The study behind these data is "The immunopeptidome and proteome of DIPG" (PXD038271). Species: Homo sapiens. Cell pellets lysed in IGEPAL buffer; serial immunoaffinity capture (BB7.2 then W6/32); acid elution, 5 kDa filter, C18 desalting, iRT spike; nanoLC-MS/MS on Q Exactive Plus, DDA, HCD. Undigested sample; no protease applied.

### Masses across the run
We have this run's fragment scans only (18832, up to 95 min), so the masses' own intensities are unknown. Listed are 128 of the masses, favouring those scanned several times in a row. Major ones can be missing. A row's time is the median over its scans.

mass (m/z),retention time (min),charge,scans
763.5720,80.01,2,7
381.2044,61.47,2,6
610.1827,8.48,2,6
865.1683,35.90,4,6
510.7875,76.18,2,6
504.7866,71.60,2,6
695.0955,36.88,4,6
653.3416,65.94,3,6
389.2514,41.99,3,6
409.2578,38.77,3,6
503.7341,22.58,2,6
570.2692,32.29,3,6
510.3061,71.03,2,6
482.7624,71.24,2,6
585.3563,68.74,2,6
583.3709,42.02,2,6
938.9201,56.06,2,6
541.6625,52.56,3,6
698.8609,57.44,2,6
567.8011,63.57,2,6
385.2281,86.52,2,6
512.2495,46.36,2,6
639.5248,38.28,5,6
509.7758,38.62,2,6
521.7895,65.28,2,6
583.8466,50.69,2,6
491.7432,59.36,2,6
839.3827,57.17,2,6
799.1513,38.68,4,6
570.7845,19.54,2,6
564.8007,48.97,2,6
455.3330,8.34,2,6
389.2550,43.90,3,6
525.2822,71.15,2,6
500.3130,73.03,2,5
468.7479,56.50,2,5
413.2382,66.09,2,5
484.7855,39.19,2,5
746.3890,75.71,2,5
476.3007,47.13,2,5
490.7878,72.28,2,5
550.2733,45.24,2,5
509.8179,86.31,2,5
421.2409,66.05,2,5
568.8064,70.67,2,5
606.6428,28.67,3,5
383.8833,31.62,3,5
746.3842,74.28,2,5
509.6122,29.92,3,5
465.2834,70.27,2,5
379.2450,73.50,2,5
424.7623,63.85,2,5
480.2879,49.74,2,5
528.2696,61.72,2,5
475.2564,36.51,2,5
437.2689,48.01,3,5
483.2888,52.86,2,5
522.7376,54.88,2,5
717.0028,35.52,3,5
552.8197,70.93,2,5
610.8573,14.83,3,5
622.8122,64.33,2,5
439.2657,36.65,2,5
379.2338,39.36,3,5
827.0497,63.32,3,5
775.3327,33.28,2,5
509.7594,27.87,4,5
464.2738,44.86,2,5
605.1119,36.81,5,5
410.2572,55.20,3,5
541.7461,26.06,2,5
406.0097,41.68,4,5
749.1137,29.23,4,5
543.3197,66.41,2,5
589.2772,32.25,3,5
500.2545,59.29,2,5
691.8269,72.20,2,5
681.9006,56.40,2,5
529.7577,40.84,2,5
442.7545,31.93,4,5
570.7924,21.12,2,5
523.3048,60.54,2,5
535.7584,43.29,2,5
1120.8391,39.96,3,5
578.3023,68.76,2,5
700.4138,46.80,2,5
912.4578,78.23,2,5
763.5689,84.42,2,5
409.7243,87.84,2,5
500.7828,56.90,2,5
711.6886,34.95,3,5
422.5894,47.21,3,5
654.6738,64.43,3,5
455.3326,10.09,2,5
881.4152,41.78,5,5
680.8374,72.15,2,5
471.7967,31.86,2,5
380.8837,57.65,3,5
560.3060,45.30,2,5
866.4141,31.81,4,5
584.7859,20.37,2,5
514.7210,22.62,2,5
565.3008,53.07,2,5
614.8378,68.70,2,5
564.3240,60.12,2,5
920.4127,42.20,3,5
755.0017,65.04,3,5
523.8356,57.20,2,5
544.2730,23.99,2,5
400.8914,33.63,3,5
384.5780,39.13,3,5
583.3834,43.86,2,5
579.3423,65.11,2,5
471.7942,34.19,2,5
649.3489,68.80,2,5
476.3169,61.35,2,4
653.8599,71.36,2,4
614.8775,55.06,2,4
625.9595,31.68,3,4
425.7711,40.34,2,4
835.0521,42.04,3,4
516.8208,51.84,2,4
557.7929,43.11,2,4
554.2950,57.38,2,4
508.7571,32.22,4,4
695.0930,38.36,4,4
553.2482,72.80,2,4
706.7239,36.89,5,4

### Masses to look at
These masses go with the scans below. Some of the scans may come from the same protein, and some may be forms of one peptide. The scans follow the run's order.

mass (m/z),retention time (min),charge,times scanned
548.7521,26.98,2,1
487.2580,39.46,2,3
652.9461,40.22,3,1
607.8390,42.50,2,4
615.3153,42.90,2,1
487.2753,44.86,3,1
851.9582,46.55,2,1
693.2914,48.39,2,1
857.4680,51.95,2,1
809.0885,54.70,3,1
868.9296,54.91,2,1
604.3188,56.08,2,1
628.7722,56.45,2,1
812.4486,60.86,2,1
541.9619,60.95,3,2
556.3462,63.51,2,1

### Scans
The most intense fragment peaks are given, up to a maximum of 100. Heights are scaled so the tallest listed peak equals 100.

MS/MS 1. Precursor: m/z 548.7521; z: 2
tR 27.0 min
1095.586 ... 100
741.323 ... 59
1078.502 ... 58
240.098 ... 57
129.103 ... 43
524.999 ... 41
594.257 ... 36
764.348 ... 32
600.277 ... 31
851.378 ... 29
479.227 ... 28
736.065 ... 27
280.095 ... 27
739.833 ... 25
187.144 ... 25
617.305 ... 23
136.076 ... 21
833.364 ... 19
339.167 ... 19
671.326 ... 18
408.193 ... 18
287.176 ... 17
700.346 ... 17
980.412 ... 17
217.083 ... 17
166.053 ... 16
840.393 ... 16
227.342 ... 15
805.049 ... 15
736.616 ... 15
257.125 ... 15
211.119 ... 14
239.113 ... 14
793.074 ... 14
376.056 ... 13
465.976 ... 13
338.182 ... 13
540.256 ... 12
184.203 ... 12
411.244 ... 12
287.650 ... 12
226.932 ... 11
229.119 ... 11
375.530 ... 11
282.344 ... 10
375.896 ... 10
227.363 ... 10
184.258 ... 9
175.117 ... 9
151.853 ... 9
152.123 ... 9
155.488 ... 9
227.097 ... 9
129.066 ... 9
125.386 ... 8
Proposed sequence: QQVFDAKNM[Oxidation]
Estimated confidence: 0.99
Next best: none
Protein: Tubulin beta chain (TUBB, P07437)
Assignments:
- 166.053: y1
- 239.113: b2-H2O
- 240.098: b2-NH3
- 257.125: b2
- 280.095: y2
- 338.182: b3-H2O
- 339.167: b3-NH3
- 408.193: y3
- 479.227: y4
- 594.257: y5
- 600.277: b5-H2O
- 671.326: b6-H2O
- 741.323: y6
- 840.393: y7

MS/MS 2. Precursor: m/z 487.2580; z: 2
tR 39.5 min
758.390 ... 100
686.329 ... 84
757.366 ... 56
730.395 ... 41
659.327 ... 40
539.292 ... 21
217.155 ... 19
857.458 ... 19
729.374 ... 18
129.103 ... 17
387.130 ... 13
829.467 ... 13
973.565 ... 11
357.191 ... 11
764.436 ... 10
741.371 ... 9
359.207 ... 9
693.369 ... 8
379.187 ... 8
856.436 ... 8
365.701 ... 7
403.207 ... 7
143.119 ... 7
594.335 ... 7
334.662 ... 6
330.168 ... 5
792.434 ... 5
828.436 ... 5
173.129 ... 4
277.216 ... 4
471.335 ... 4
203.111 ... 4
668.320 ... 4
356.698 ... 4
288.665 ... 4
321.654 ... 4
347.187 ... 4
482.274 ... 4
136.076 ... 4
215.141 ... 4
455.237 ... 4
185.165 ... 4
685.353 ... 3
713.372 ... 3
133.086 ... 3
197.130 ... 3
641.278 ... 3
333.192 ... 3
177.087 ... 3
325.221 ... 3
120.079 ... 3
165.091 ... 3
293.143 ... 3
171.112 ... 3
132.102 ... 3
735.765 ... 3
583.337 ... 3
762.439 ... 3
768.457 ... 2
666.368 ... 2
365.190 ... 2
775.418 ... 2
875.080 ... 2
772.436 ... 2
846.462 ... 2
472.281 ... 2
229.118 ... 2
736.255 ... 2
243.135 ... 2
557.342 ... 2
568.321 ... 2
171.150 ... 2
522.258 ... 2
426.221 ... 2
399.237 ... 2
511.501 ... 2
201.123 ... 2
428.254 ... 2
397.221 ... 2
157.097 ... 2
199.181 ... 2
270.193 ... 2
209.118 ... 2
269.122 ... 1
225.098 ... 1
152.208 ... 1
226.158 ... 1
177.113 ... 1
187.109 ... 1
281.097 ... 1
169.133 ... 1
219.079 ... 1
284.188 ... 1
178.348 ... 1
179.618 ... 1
Proposed sequence: RLPDGM[Oxidation]AVV
Estimated confidence: 0.99
Next best: none
Protein: Neuron navigator 2 (NAV2, Q8IVL1)
Assignments:
- 217.155: y2
- 270.193: b2
- 334.662: b6-H2O(2+)
- 379.187: b7(2+)
- 428.254: y5-CH4SO
- 482.274: b4
- 539.292: b5
- 668.320: b6-H2O
- 686.329: b6
- 693.369: b7-CH4SO
- 729.374: a7
- 757.366: b7
- 792.434: b8-CH4SO
- 828.436: a8
- 856.436: b8

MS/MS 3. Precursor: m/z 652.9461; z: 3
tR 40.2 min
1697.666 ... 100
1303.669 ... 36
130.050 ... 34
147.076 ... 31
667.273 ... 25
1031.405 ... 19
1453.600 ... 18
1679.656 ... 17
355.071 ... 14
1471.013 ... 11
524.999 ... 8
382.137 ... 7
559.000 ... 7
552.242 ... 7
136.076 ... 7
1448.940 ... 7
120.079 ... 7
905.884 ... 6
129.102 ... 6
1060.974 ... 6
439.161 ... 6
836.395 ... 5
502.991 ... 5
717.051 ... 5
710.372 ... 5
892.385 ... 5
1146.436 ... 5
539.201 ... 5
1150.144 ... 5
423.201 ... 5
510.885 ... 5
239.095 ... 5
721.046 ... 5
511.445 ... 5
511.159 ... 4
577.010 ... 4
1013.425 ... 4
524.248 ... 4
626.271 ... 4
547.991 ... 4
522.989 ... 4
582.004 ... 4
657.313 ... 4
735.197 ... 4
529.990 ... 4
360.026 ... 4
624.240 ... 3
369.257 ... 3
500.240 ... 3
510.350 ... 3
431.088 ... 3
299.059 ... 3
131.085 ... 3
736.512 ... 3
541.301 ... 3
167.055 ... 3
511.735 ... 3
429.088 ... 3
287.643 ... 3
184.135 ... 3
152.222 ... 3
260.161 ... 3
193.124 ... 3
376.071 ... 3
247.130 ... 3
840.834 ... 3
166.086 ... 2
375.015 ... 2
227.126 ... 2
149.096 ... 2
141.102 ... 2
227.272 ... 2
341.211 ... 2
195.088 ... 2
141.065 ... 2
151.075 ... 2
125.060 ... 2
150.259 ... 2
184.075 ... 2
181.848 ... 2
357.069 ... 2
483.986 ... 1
Proposed sequence: DEHGIDPTGTYHGDSDLQ
Estimated confidence: 0.90
Next best: none
Protein: Tubulin beta chain (TUBB, P07437) (or a close relative)
Assignments:
- 130.050: y1-NH3
- 136.076: Y immonium
- 147.076: y1
- 195.088: internal HG
- 260.161: y2
- 382.137: b3
- 423.201: internal HGID
- 439.161: b4
- 524.248: a5
- 552.242: b5
- 667.273: b6
- 905.884: b17(2+)
- 1679.656: b16-H2O
- 1697.666: b16

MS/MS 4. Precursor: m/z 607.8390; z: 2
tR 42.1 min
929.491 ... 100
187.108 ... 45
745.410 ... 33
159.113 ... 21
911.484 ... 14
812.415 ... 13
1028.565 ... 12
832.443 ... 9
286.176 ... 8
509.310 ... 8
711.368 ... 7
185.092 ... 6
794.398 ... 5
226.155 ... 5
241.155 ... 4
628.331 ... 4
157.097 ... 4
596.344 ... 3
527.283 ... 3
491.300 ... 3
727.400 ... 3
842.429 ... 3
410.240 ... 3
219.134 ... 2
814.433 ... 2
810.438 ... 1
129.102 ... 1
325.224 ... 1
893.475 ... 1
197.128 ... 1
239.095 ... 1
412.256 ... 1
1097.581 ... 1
Proposed sequence: SVVPSPKVSDTV
Estimated confidence: 0.99
Next best: none
Protein: Tubulin beta chain (TUBB, P07437) (or a close relative)
Assignments:
- 157.097: internal PS-CO
- 159.113: a2
- 185.092: internal PS
- 187.108: b2
- 197.128: internal VP
- 219.134: y2
- 226.155: internal PK
- 286.176: b3
- 325.224: internal PKV
- 410.240: internal PSPK
- 412.256: internal SPKV
- 509.310: internal PSPKV
- 527.283: internal PKVSD
- 596.344: internal PSPKVS
- 628.331: internal PKVSDT
- 727.400: y7-H2O
- 745.410: y7
- 814.433: y8-H2O
- 832.443: y8
- 911.484: y9-H2O
- 929.491: y9
- 1028.565: y10
- 1097.581: b11

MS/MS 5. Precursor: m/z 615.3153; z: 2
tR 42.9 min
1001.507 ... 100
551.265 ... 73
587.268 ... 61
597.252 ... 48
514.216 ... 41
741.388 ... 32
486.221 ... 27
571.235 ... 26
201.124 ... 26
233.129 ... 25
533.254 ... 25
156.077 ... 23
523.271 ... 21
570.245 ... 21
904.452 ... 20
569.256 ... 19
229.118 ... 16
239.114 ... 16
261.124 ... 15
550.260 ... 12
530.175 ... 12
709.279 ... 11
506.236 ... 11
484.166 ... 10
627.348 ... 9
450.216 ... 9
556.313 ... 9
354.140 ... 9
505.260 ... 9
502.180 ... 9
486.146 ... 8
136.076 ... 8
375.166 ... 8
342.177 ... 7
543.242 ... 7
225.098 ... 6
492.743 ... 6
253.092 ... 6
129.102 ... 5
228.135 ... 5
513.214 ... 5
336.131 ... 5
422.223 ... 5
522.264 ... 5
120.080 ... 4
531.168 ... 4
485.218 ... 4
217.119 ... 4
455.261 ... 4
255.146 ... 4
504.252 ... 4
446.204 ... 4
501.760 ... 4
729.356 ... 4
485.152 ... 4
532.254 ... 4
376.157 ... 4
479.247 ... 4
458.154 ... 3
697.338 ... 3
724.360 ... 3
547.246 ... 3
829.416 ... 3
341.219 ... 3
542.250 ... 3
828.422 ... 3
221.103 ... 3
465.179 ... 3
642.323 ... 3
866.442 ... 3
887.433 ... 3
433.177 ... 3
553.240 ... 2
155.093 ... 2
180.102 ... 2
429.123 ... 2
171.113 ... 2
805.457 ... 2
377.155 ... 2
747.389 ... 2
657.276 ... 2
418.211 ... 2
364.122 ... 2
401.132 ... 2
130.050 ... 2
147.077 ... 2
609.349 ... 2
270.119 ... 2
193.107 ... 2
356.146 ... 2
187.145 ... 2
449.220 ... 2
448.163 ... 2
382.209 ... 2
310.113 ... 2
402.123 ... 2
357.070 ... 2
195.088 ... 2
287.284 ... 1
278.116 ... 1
Proposed sequence: VEPYNATLSVH
Estimated confidence: 0.99
Next best: none
Protein: Tubulin beta chain (TUBB, P07437) (or a close relative)
Assignments:
- 136.076: Y immonium
- 156.077: y1
- 201.124: a2
- 229.118: b2
- 255.146: y2
- 342.177: y3
- 375.166: internal PYN
- 446.204: internal PYNA
- 455.261: y4
- 492.743: y9-NH3(2+)
- 556.313: y5
- 627.348: y6
- 724.360: y7-NH3
- 741.388: y7
- 887.433: y8-NH3
- 904.452: y8
- 1001.507: y9

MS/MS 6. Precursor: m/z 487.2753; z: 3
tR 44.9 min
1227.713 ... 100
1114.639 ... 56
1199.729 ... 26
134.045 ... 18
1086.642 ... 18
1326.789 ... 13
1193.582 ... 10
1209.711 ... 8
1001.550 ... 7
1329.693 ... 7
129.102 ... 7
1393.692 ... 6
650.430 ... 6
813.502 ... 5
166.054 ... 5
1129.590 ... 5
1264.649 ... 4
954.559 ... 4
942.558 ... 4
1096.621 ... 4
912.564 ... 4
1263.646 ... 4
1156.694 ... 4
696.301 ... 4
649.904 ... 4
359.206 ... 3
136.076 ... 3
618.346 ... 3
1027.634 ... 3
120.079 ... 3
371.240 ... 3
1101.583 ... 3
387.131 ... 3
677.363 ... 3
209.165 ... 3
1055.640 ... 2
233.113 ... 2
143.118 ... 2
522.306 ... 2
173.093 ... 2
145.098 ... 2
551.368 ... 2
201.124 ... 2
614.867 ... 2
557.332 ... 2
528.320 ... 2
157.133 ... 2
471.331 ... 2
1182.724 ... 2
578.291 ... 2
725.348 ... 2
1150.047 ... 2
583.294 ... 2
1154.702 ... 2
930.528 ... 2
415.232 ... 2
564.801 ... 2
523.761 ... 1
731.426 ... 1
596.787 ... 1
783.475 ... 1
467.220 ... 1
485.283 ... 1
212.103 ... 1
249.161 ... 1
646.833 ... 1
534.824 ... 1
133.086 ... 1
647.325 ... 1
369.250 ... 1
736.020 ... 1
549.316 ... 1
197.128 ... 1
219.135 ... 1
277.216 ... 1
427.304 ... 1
Proposed sequence: ATGGKYVPRAILVD
Estimated confidence: 0.99
Next best: none
Protein: Tubulin beta chain (TUBB, P07437)
Assignments:
- 134.045: y1
- 136.076: Y immonium
- 145.098: a2
- 173.093: b2
- 197.128: internal VP
- 212.103: b3-H2O
- 233.113: y2
- 415.232: b5
- 549.316: b11-NH3(2+)
- 551.368: internal PRAIL
- 578.291: b6
- 677.363: b7
- 783.475: y7
- 930.528: b9
- 1001.550: b10
- 1086.642: a11
- 1096.621: b11-H2O
- 1114.639: b11
- 1156.694: y10-NH3
- 1199.729: a12
- 1209.711: b12-H2O
- 1227.713: b12
- 1326.789: b13

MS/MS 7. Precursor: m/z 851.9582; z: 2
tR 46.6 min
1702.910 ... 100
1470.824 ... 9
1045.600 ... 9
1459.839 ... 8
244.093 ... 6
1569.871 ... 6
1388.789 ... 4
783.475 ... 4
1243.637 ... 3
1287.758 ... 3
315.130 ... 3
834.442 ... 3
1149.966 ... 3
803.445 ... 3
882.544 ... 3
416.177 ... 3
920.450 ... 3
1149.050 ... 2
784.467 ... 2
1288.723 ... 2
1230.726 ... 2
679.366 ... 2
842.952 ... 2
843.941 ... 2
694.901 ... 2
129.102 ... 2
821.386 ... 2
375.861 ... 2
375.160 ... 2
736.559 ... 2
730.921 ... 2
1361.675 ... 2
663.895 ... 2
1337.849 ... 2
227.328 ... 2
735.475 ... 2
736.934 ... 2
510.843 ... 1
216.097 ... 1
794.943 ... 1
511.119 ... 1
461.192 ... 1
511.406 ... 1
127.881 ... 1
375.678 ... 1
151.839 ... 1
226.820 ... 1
Against scan 6, this peptide measures about 243.10 Da heavier. Recurring here: scan 6's y7. Moved by the same mass: scan 6's b6 to 821.386 (b8 here), b7 to 920.450 (b9 here), b12 to 1470.824 (b14 here), b13 to 1569.871 (b15 here).
Proposed sequence: NEATGGKYVPRAILVD
Estimated confidence: 0.99
Next best: none
Protein: Tubulin beta chain (TUBB, P07437)
Assignments:
- 216.097: a2
- 244.093: b2
- 315.130: b3
- 416.177: b4
- 679.366: b13(2+)
- 694.901: y13(2+)
- 783.475: y7
- 794.943: y15(2+)
- 821.386: b8
- 842.952: p-H2O(2+)
- 882.544: y8
- 920.450: b9
- 1045.600: y9
- 1230.726: y11
- 1287.758: y12
- 1388.789: y13
- 1459.839: y14
- 1470.824: b14
- 1569.871: b15
- 1702.910: p

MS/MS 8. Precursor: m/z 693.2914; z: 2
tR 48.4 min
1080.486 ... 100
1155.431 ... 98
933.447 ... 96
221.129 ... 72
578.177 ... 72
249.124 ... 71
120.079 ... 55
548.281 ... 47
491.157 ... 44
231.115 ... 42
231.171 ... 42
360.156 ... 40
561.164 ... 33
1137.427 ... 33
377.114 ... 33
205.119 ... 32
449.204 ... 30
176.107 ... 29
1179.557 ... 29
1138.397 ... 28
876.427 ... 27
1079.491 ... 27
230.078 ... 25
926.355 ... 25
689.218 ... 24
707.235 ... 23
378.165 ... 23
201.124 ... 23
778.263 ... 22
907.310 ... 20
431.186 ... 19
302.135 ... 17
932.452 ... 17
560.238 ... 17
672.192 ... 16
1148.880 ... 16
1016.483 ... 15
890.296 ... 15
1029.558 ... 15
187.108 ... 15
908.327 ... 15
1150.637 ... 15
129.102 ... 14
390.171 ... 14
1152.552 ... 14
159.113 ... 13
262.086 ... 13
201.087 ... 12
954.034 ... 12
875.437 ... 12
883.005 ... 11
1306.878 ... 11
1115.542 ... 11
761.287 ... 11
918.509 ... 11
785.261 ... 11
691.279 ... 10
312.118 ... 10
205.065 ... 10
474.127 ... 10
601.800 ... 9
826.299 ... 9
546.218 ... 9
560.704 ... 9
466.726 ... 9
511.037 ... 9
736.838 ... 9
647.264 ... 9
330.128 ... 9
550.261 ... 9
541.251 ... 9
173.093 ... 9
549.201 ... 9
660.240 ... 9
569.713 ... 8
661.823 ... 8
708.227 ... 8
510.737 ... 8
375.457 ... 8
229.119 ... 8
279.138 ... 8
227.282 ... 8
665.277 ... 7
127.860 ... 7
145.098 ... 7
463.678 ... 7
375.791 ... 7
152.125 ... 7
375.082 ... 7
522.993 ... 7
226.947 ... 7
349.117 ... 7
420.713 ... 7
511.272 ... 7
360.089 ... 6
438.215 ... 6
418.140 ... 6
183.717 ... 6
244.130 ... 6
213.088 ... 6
Proposed sequence: FTEAESNM[Oxidation]NDLV
Estimated confidence: 0.99
Next best: none
Protein: Tubulin beta chain (TUBB, P07437) (or a close relative)
Assignments:
- 120.079: F immonium
- 221.129: a2
- 231.115: b2-H2O
- 231.171: y2
- 249.124: b2
- 302.135: internal TEA
- 312.118: internal EAE-H2O
- 330.128: internal EAE
- 349.117: internal SNM[Oxidation]
- 360.156: b3-H2O
- 377.114: internal M[Oxidation]ND
- 378.165: b3
- 449.204: b4
- 491.157: internal NM[Oxidation]ND
- 560.238: b5-H2O
- 647.264: b6-H2O
- 665.277: b6
- 926.355: b8
- 1137.427: b10-H2O
- 1138.397: b10-NH3
- 1155.431: b10

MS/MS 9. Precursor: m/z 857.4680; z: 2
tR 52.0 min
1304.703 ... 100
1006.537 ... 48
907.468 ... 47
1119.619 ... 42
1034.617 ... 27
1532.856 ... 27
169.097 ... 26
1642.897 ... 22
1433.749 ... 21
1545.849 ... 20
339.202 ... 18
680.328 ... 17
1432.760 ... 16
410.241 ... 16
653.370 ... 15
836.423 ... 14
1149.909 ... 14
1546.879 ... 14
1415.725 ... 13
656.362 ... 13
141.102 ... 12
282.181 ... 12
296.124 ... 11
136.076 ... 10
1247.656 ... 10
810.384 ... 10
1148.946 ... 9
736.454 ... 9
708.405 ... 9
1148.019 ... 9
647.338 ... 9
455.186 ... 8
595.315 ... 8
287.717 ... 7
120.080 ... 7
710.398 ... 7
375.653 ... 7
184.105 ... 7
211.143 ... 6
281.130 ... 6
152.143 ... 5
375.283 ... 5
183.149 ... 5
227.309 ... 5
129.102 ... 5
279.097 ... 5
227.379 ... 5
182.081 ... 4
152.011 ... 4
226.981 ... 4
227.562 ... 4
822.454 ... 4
Proposed sequence: APLQGQLVARPSSINY
Estimated confidence: 0.99
Next best: none
Protein: Syntenin-1 (SDCBP, O00560)
Assignments:
- 136.076: Y immonium
- 141.102: a2
- 169.097: b2
- 182.081: y1
- 183.149: internal PL-CO
- 211.143: internal PL
- 279.097: y2-NH3
- 282.181: b3
- 296.124: y2
- 339.202: internal PLQ
- 410.241: b4
- 595.315: b6
- 653.370: b13(2+)
- 680.328: y6
- 708.405: b7
- 836.423: y7
- 907.468: y8
- 1006.537: y9
- 1034.617: b10
- 1119.619: y10
- 1304.703: y12
- 1415.725: y13-NH3
- 1432.760: y13
- 1532.856: b15
- 1545.849: y14
- 1642.897: y15

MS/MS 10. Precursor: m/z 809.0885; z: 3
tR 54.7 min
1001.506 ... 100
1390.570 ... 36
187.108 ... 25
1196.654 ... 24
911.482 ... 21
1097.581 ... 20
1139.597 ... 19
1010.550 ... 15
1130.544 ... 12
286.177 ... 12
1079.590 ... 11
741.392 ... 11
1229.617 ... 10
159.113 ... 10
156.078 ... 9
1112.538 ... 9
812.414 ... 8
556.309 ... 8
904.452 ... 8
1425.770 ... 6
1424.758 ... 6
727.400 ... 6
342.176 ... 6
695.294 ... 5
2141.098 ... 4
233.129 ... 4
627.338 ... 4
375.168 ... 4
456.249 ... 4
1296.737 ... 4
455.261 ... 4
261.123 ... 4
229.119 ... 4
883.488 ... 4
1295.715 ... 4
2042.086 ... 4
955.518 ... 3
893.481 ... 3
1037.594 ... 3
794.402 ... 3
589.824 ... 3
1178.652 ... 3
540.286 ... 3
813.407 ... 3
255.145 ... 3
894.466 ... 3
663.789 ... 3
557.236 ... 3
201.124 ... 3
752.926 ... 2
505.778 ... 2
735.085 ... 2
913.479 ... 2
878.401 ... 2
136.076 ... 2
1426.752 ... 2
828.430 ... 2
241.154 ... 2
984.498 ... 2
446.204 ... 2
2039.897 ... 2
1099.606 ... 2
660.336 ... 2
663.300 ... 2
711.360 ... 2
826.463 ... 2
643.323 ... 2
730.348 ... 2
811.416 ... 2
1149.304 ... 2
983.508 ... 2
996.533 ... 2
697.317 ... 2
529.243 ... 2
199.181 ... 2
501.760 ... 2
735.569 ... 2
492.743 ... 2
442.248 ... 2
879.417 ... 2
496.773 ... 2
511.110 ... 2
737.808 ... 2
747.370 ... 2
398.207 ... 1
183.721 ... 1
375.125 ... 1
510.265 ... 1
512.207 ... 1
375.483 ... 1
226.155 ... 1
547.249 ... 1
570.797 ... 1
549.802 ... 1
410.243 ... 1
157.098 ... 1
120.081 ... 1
Relative to scan 5, this peptide measures about 1195.63 Da heavier. Recurring here: scan 5's y2, y3, y4, y5, y6, y7, y8 and y9. Shifted by that mass: that scan's b2 to 1424.758 (b14 here).
Proposed sequence: SVVPSPKVSDTVVEPYNATLSVH
Estimated confidence: 0.99
Next best: none
Protein: Tubulin beta chain (TUBB, P07437) (or a close relative)
Assignments:
- 136.076: Y immonium
- 156.078: y1
- 159.113: a2
- 187.108: b2
- 201.124: internal TV
- 226.155: internal PK
- 229.119: internal VE
- 233.129: internal PY-CO
- 255.145: y2
- 261.123: internal PY
- 286.177: b3
- 342.176: y3
- 375.168: internal PYN
- 446.204: internal PYNA
- 455.261: y4
- 492.743: y9-NH3(2+)
- 540.286: b11-H2O(2+)
- 547.249: internal PYNAT
- 556.309: y5
- 589.824: b12-H2O(2+)
- 627.338: y6
- 660.336: internal PYNATL
- 741.392: y7
- 904.452: y8
- 983.508: y9-H2O
- 996.533: b10
- 1001.506: y9
- 1097.581: b11
- 1112.538: y10-H2O
- 1130.544: y10
- 1178.652: b12-H2O
- 1196.654: b12
- 1229.617: y11
- 1295.715: b13
- 1424.758: b14
- 1425.770: b14 M+1

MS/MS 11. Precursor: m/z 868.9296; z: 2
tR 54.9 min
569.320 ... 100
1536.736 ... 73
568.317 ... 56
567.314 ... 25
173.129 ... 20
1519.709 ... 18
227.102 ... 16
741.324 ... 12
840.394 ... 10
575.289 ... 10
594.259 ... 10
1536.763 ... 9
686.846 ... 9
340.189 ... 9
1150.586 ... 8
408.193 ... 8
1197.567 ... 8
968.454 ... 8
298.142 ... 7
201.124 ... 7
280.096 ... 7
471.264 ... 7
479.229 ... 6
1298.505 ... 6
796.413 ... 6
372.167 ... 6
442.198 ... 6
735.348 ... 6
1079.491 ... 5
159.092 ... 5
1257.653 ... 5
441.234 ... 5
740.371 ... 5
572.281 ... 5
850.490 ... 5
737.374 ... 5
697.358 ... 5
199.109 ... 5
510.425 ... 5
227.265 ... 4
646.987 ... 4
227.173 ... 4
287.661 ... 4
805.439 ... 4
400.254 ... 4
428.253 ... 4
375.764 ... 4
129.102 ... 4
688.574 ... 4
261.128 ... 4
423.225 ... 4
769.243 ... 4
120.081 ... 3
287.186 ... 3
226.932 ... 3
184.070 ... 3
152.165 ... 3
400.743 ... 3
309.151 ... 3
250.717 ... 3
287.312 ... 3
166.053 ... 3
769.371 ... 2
Compared with scan 1, the neutral mass is about 640.36 Da heavier. The peaks in common include scan 1's y1, y2, y3, y4, y5, y6 and y7.
Proposed sequence: TVPELTQQVFDAKNM[Oxidation]
Estimated confidence: 0.99
Next best: none
Protein: Tubulin beta chain (TUBB, P07437)
Assignments:
- 120.081: F immonium
- 166.053: y1
- 173.129: a2
- 201.124: b2
- 280.096: y2
- 340.189: internal PEL
- 408.193: y3
- 441.234: internal PELT
- 479.229: y4
- 594.259: y5
- 697.358: internal PELTQQ
- 741.324: y6
- 840.394: y7
- 968.454: y8
- 1079.491: y9-NH3
- 1197.567: y10
- 1519.709: y13-NH3
- 1536.736: y13

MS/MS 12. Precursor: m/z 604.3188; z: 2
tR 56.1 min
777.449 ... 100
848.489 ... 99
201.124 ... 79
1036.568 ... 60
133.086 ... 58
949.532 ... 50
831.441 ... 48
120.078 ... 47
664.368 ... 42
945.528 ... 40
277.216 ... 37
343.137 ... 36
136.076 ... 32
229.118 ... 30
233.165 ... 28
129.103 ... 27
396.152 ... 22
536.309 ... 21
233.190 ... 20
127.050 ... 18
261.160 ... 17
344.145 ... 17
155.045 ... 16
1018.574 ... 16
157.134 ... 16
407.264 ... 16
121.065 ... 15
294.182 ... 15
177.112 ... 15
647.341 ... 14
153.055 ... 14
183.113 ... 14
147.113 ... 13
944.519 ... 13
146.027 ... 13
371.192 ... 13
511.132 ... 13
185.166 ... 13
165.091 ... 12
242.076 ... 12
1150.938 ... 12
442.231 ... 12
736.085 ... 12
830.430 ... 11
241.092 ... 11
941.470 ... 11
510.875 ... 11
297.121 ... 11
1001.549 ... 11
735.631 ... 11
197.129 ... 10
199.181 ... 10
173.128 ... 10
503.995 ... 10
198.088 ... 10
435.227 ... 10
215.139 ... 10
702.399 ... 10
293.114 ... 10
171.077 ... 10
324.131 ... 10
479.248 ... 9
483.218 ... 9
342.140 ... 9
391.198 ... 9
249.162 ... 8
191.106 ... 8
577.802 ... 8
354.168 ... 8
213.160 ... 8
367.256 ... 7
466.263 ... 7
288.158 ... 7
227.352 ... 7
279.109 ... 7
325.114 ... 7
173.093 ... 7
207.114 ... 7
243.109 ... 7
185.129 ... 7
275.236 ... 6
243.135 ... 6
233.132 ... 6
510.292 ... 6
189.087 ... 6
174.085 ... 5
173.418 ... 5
Proposed sequence: GNSTAIQELFK
Estimated confidence: 0.99
Next best: none
Protein: Tubulin beta chain (TUBB, P07437) (or a close relative)
Assignments:
- 120.078: F immonium
- 129.103: y1-H2O
- 147.113: y1
- 155.045: b2-NH3
- 241.092: b3-H2O
- 242.076: b3-NH3
- 294.182: y2
- 342.140: b4-H2O
- 371.192: internal IQE
- 407.264: y3
- 442.231: internal AIQE
- 466.263: y8-H2O(2+)
- 536.309: y4
- 647.341: y5-NH3
- 664.368: y5
- 777.449: y6
- 848.489: y7
- 949.532: y8
- 1036.568: y9

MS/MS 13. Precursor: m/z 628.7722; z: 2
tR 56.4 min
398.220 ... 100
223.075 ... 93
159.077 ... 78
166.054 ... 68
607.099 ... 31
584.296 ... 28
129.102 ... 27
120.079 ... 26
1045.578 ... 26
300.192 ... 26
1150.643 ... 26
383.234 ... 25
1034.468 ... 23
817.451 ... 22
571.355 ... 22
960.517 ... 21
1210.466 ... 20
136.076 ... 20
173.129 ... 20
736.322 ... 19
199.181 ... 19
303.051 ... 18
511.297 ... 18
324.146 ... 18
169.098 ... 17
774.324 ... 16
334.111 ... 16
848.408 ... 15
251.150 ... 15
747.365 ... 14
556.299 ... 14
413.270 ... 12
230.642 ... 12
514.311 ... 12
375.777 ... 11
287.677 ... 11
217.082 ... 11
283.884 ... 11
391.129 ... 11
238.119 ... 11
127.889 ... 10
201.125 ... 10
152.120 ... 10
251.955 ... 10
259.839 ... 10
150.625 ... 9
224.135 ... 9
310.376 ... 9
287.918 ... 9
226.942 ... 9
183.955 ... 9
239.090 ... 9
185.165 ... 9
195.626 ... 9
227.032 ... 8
Proposed sequence: FLHWYTGEGM[Oxidation]
Estimated confidence: 0.99
Next best: none
Protein: Tubulin beta chain (TUBB, P07437) (or a close relative)
Assignments:
- 120.079: F immonium
- 136.076: Y immonium
- 159.077: y2-CH4SO
- 166.054: y1
- 223.075: y2
- 334.111: y3-H2O
- 391.129: y4-H2O
- 398.220: b3
- 584.296: b4
- 747.365: b5
- 848.408: b6
- 1034.468: b8

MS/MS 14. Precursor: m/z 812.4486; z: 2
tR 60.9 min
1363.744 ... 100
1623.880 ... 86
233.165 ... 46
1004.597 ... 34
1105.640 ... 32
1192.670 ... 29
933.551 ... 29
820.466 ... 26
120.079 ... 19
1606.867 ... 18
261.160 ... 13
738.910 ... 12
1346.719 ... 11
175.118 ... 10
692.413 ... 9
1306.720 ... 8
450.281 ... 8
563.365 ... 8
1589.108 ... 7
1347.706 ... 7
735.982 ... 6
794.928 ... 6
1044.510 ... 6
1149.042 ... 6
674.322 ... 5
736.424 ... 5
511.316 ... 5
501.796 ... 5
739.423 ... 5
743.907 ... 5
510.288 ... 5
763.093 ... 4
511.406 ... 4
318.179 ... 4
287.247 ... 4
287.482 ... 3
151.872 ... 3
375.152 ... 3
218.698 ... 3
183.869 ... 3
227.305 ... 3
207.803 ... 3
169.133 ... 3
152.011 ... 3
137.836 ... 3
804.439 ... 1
Proposed sequence: FIGNSTAIQELFKR
Estimated confidence: 0.99
Next best: none
Protein: Tubulin beta chain (TUBB, P07437) (or a close relative)
Assignments:
- 120.079: F immonium
- 175.118: y1
- 233.165: a2
- 261.160: b2
- 318.179: b3
- 450.281: y3
- 563.365: y4
- 674.322: b7-NH3
- 692.413: y5
- 738.910: y13(2+)
- 820.466: y6
- 933.551: y7
- 1004.597: y8
- 1044.510: b10-NH3
- 1105.640: y9
- 1192.670: y10
- 1306.720: y11
- 1346.719: y12-NH3
- 1363.744: y12
- 1623.880: p

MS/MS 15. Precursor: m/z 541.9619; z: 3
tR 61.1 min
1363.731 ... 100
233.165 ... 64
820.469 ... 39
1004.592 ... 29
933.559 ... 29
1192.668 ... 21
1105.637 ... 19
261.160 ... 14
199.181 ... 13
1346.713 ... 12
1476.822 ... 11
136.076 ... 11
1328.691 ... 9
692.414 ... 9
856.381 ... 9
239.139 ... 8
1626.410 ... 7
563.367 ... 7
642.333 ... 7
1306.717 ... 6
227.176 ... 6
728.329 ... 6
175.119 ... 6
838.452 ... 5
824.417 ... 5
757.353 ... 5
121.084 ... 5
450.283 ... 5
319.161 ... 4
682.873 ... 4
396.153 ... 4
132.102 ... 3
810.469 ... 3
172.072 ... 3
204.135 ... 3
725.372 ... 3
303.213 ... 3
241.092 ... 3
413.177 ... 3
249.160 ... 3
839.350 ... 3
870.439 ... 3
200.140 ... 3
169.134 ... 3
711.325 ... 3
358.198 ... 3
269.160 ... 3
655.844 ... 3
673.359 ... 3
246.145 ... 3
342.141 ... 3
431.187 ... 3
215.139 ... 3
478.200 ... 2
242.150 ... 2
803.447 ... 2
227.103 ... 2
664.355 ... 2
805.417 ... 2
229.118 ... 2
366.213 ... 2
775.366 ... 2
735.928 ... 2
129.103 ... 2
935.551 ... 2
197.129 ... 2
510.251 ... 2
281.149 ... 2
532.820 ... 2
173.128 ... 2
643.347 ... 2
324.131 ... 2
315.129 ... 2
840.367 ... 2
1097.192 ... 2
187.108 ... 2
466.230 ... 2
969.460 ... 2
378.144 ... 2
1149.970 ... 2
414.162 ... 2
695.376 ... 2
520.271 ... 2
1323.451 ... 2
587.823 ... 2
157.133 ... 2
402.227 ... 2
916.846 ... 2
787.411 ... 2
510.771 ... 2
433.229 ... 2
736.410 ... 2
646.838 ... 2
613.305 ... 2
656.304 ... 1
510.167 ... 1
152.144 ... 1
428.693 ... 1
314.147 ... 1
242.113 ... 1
Same neutral mass as scan 14, in a different charge state and at about the same time. Recurring here: scan 14's y5, y6, y7, y8, y9, y10, y11 and y12.
Proposed sequence: FIGNSTAIQELFKR
Estimated confidence: 0.99
Next best: none
Protein: Tubulin beta chain (TUBB, P07437) (or a close relative)
Assignments:
- 172.072: internal GN
- 175.119: y1
- 233.165: a2
- 242.150: internal IQ
- 261.160: b2
- 303.213: y2
- 402.227: y6-NH3(2+)
- 450.283: y3
- 563.367: y4
- 673.359: y12-H2O(2+)
- 692.414: y5
- 803.447: y6-NH3
- 820.469: y6
- 933.559: y7
- 1004.592: y8
- 1105.637: y9
- 1192.668: y10
- 1306.717: y11
- 1346.713: y12-NH3
- 1363.731: y12
- 1476.822: y13

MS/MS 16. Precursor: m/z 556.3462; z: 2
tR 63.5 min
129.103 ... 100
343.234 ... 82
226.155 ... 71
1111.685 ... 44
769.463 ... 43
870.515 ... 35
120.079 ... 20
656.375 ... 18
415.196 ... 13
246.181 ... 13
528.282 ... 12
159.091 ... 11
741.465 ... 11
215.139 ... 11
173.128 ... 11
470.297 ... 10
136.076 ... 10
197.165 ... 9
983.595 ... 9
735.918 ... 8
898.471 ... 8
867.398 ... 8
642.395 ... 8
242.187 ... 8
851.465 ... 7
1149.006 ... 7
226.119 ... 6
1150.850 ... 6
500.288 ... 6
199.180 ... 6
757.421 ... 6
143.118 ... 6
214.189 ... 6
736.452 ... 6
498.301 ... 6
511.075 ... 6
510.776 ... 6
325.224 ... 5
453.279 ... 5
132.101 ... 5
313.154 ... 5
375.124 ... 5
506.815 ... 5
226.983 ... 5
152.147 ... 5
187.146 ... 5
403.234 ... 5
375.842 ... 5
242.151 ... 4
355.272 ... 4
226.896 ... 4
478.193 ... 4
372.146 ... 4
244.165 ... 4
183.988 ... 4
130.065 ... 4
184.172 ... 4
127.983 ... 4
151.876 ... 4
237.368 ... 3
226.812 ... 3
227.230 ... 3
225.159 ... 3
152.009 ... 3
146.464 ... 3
Proposed sequence: KIIDWIPKV
Estimated confidence: 0.99
Next best: none
Protein: Neuron navigator 2 (NAV2, Q8IVL1)
Assignments:
- 159.091: W immonium
- 214.189: a2
- 225.159: b2-NH3
- 242.187: b2
- 246.181: y2
- 325.224: y3-H2O
- 343.234: y3
- 355.272: b3
- 415.196: internal IDW
- 453.279: b4-NH3
- 470.297: b4
- 528.282: internal IIDW
- 642.395: y5
- 656.375: b5
- 741.465: a6
- 757.421: y6
- 769.463: b6
- 870.515: y7
- 983.595: y8
- 1111.685: p

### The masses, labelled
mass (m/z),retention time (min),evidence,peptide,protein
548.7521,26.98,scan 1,QQVFDAKNM[Oxidation],TUBB
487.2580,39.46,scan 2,RLPDGM[Oxidation]AVV,NAV2
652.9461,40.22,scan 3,DEHGIDPTGTYHGDSDLQ,TUBB (or a close relative)
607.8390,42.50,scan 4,SVVPSPKVSDTV,TUBB (or a close relative)
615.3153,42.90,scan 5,VEPYNATLSVH,TUBB (or a close relative)
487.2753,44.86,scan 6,ATGGKYVPRAILVD,TUBB
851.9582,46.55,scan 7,NEATGGKYVPRAILVD,TUBB
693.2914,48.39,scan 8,FTEAESNM[Oxidation]NDLV,TUBB (or a close relative)
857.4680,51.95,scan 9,APLQGQLVARPSSINY,SDCBP
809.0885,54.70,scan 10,SVVPSPKVSDTVVEPYNATLSVH,TUBB (or a close relative)
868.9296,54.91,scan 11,TVPELTQQVFDAKNM[Oxidation],TUBB
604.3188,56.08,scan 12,GNSTAIQELFK,TUBB (or a close relative)
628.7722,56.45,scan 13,FLHWYTGEGM[Oxidation],TUBB (or a close relative)
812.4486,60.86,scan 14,FIGNSTAIQELFKR,TUBB (or a close relative)
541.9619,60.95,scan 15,FIGNSTAIQELFKR,TUBB (or a close relative)
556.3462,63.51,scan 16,KIIDWIPKV,NAV2

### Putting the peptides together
- Scans 1, 3, 4, 5, 6, 7, 8, 10, 11, 12, 13, 14 and 15: 12 peptides of Tubulin beta chain (TUBB, P07437). These scans cover residues 26-43, 52-67, 168-190, 285-299, 367-380, 394-403 and 408-419 of its 444 residues. 8 of the peptides could also come from a close relative.
- Scans 2 and 16: 2 peptides of Neuron navigator 2 (NAV2, Q8IVL1). These scans cover residues 921-929 and 2313-2321 of its 2488 residues.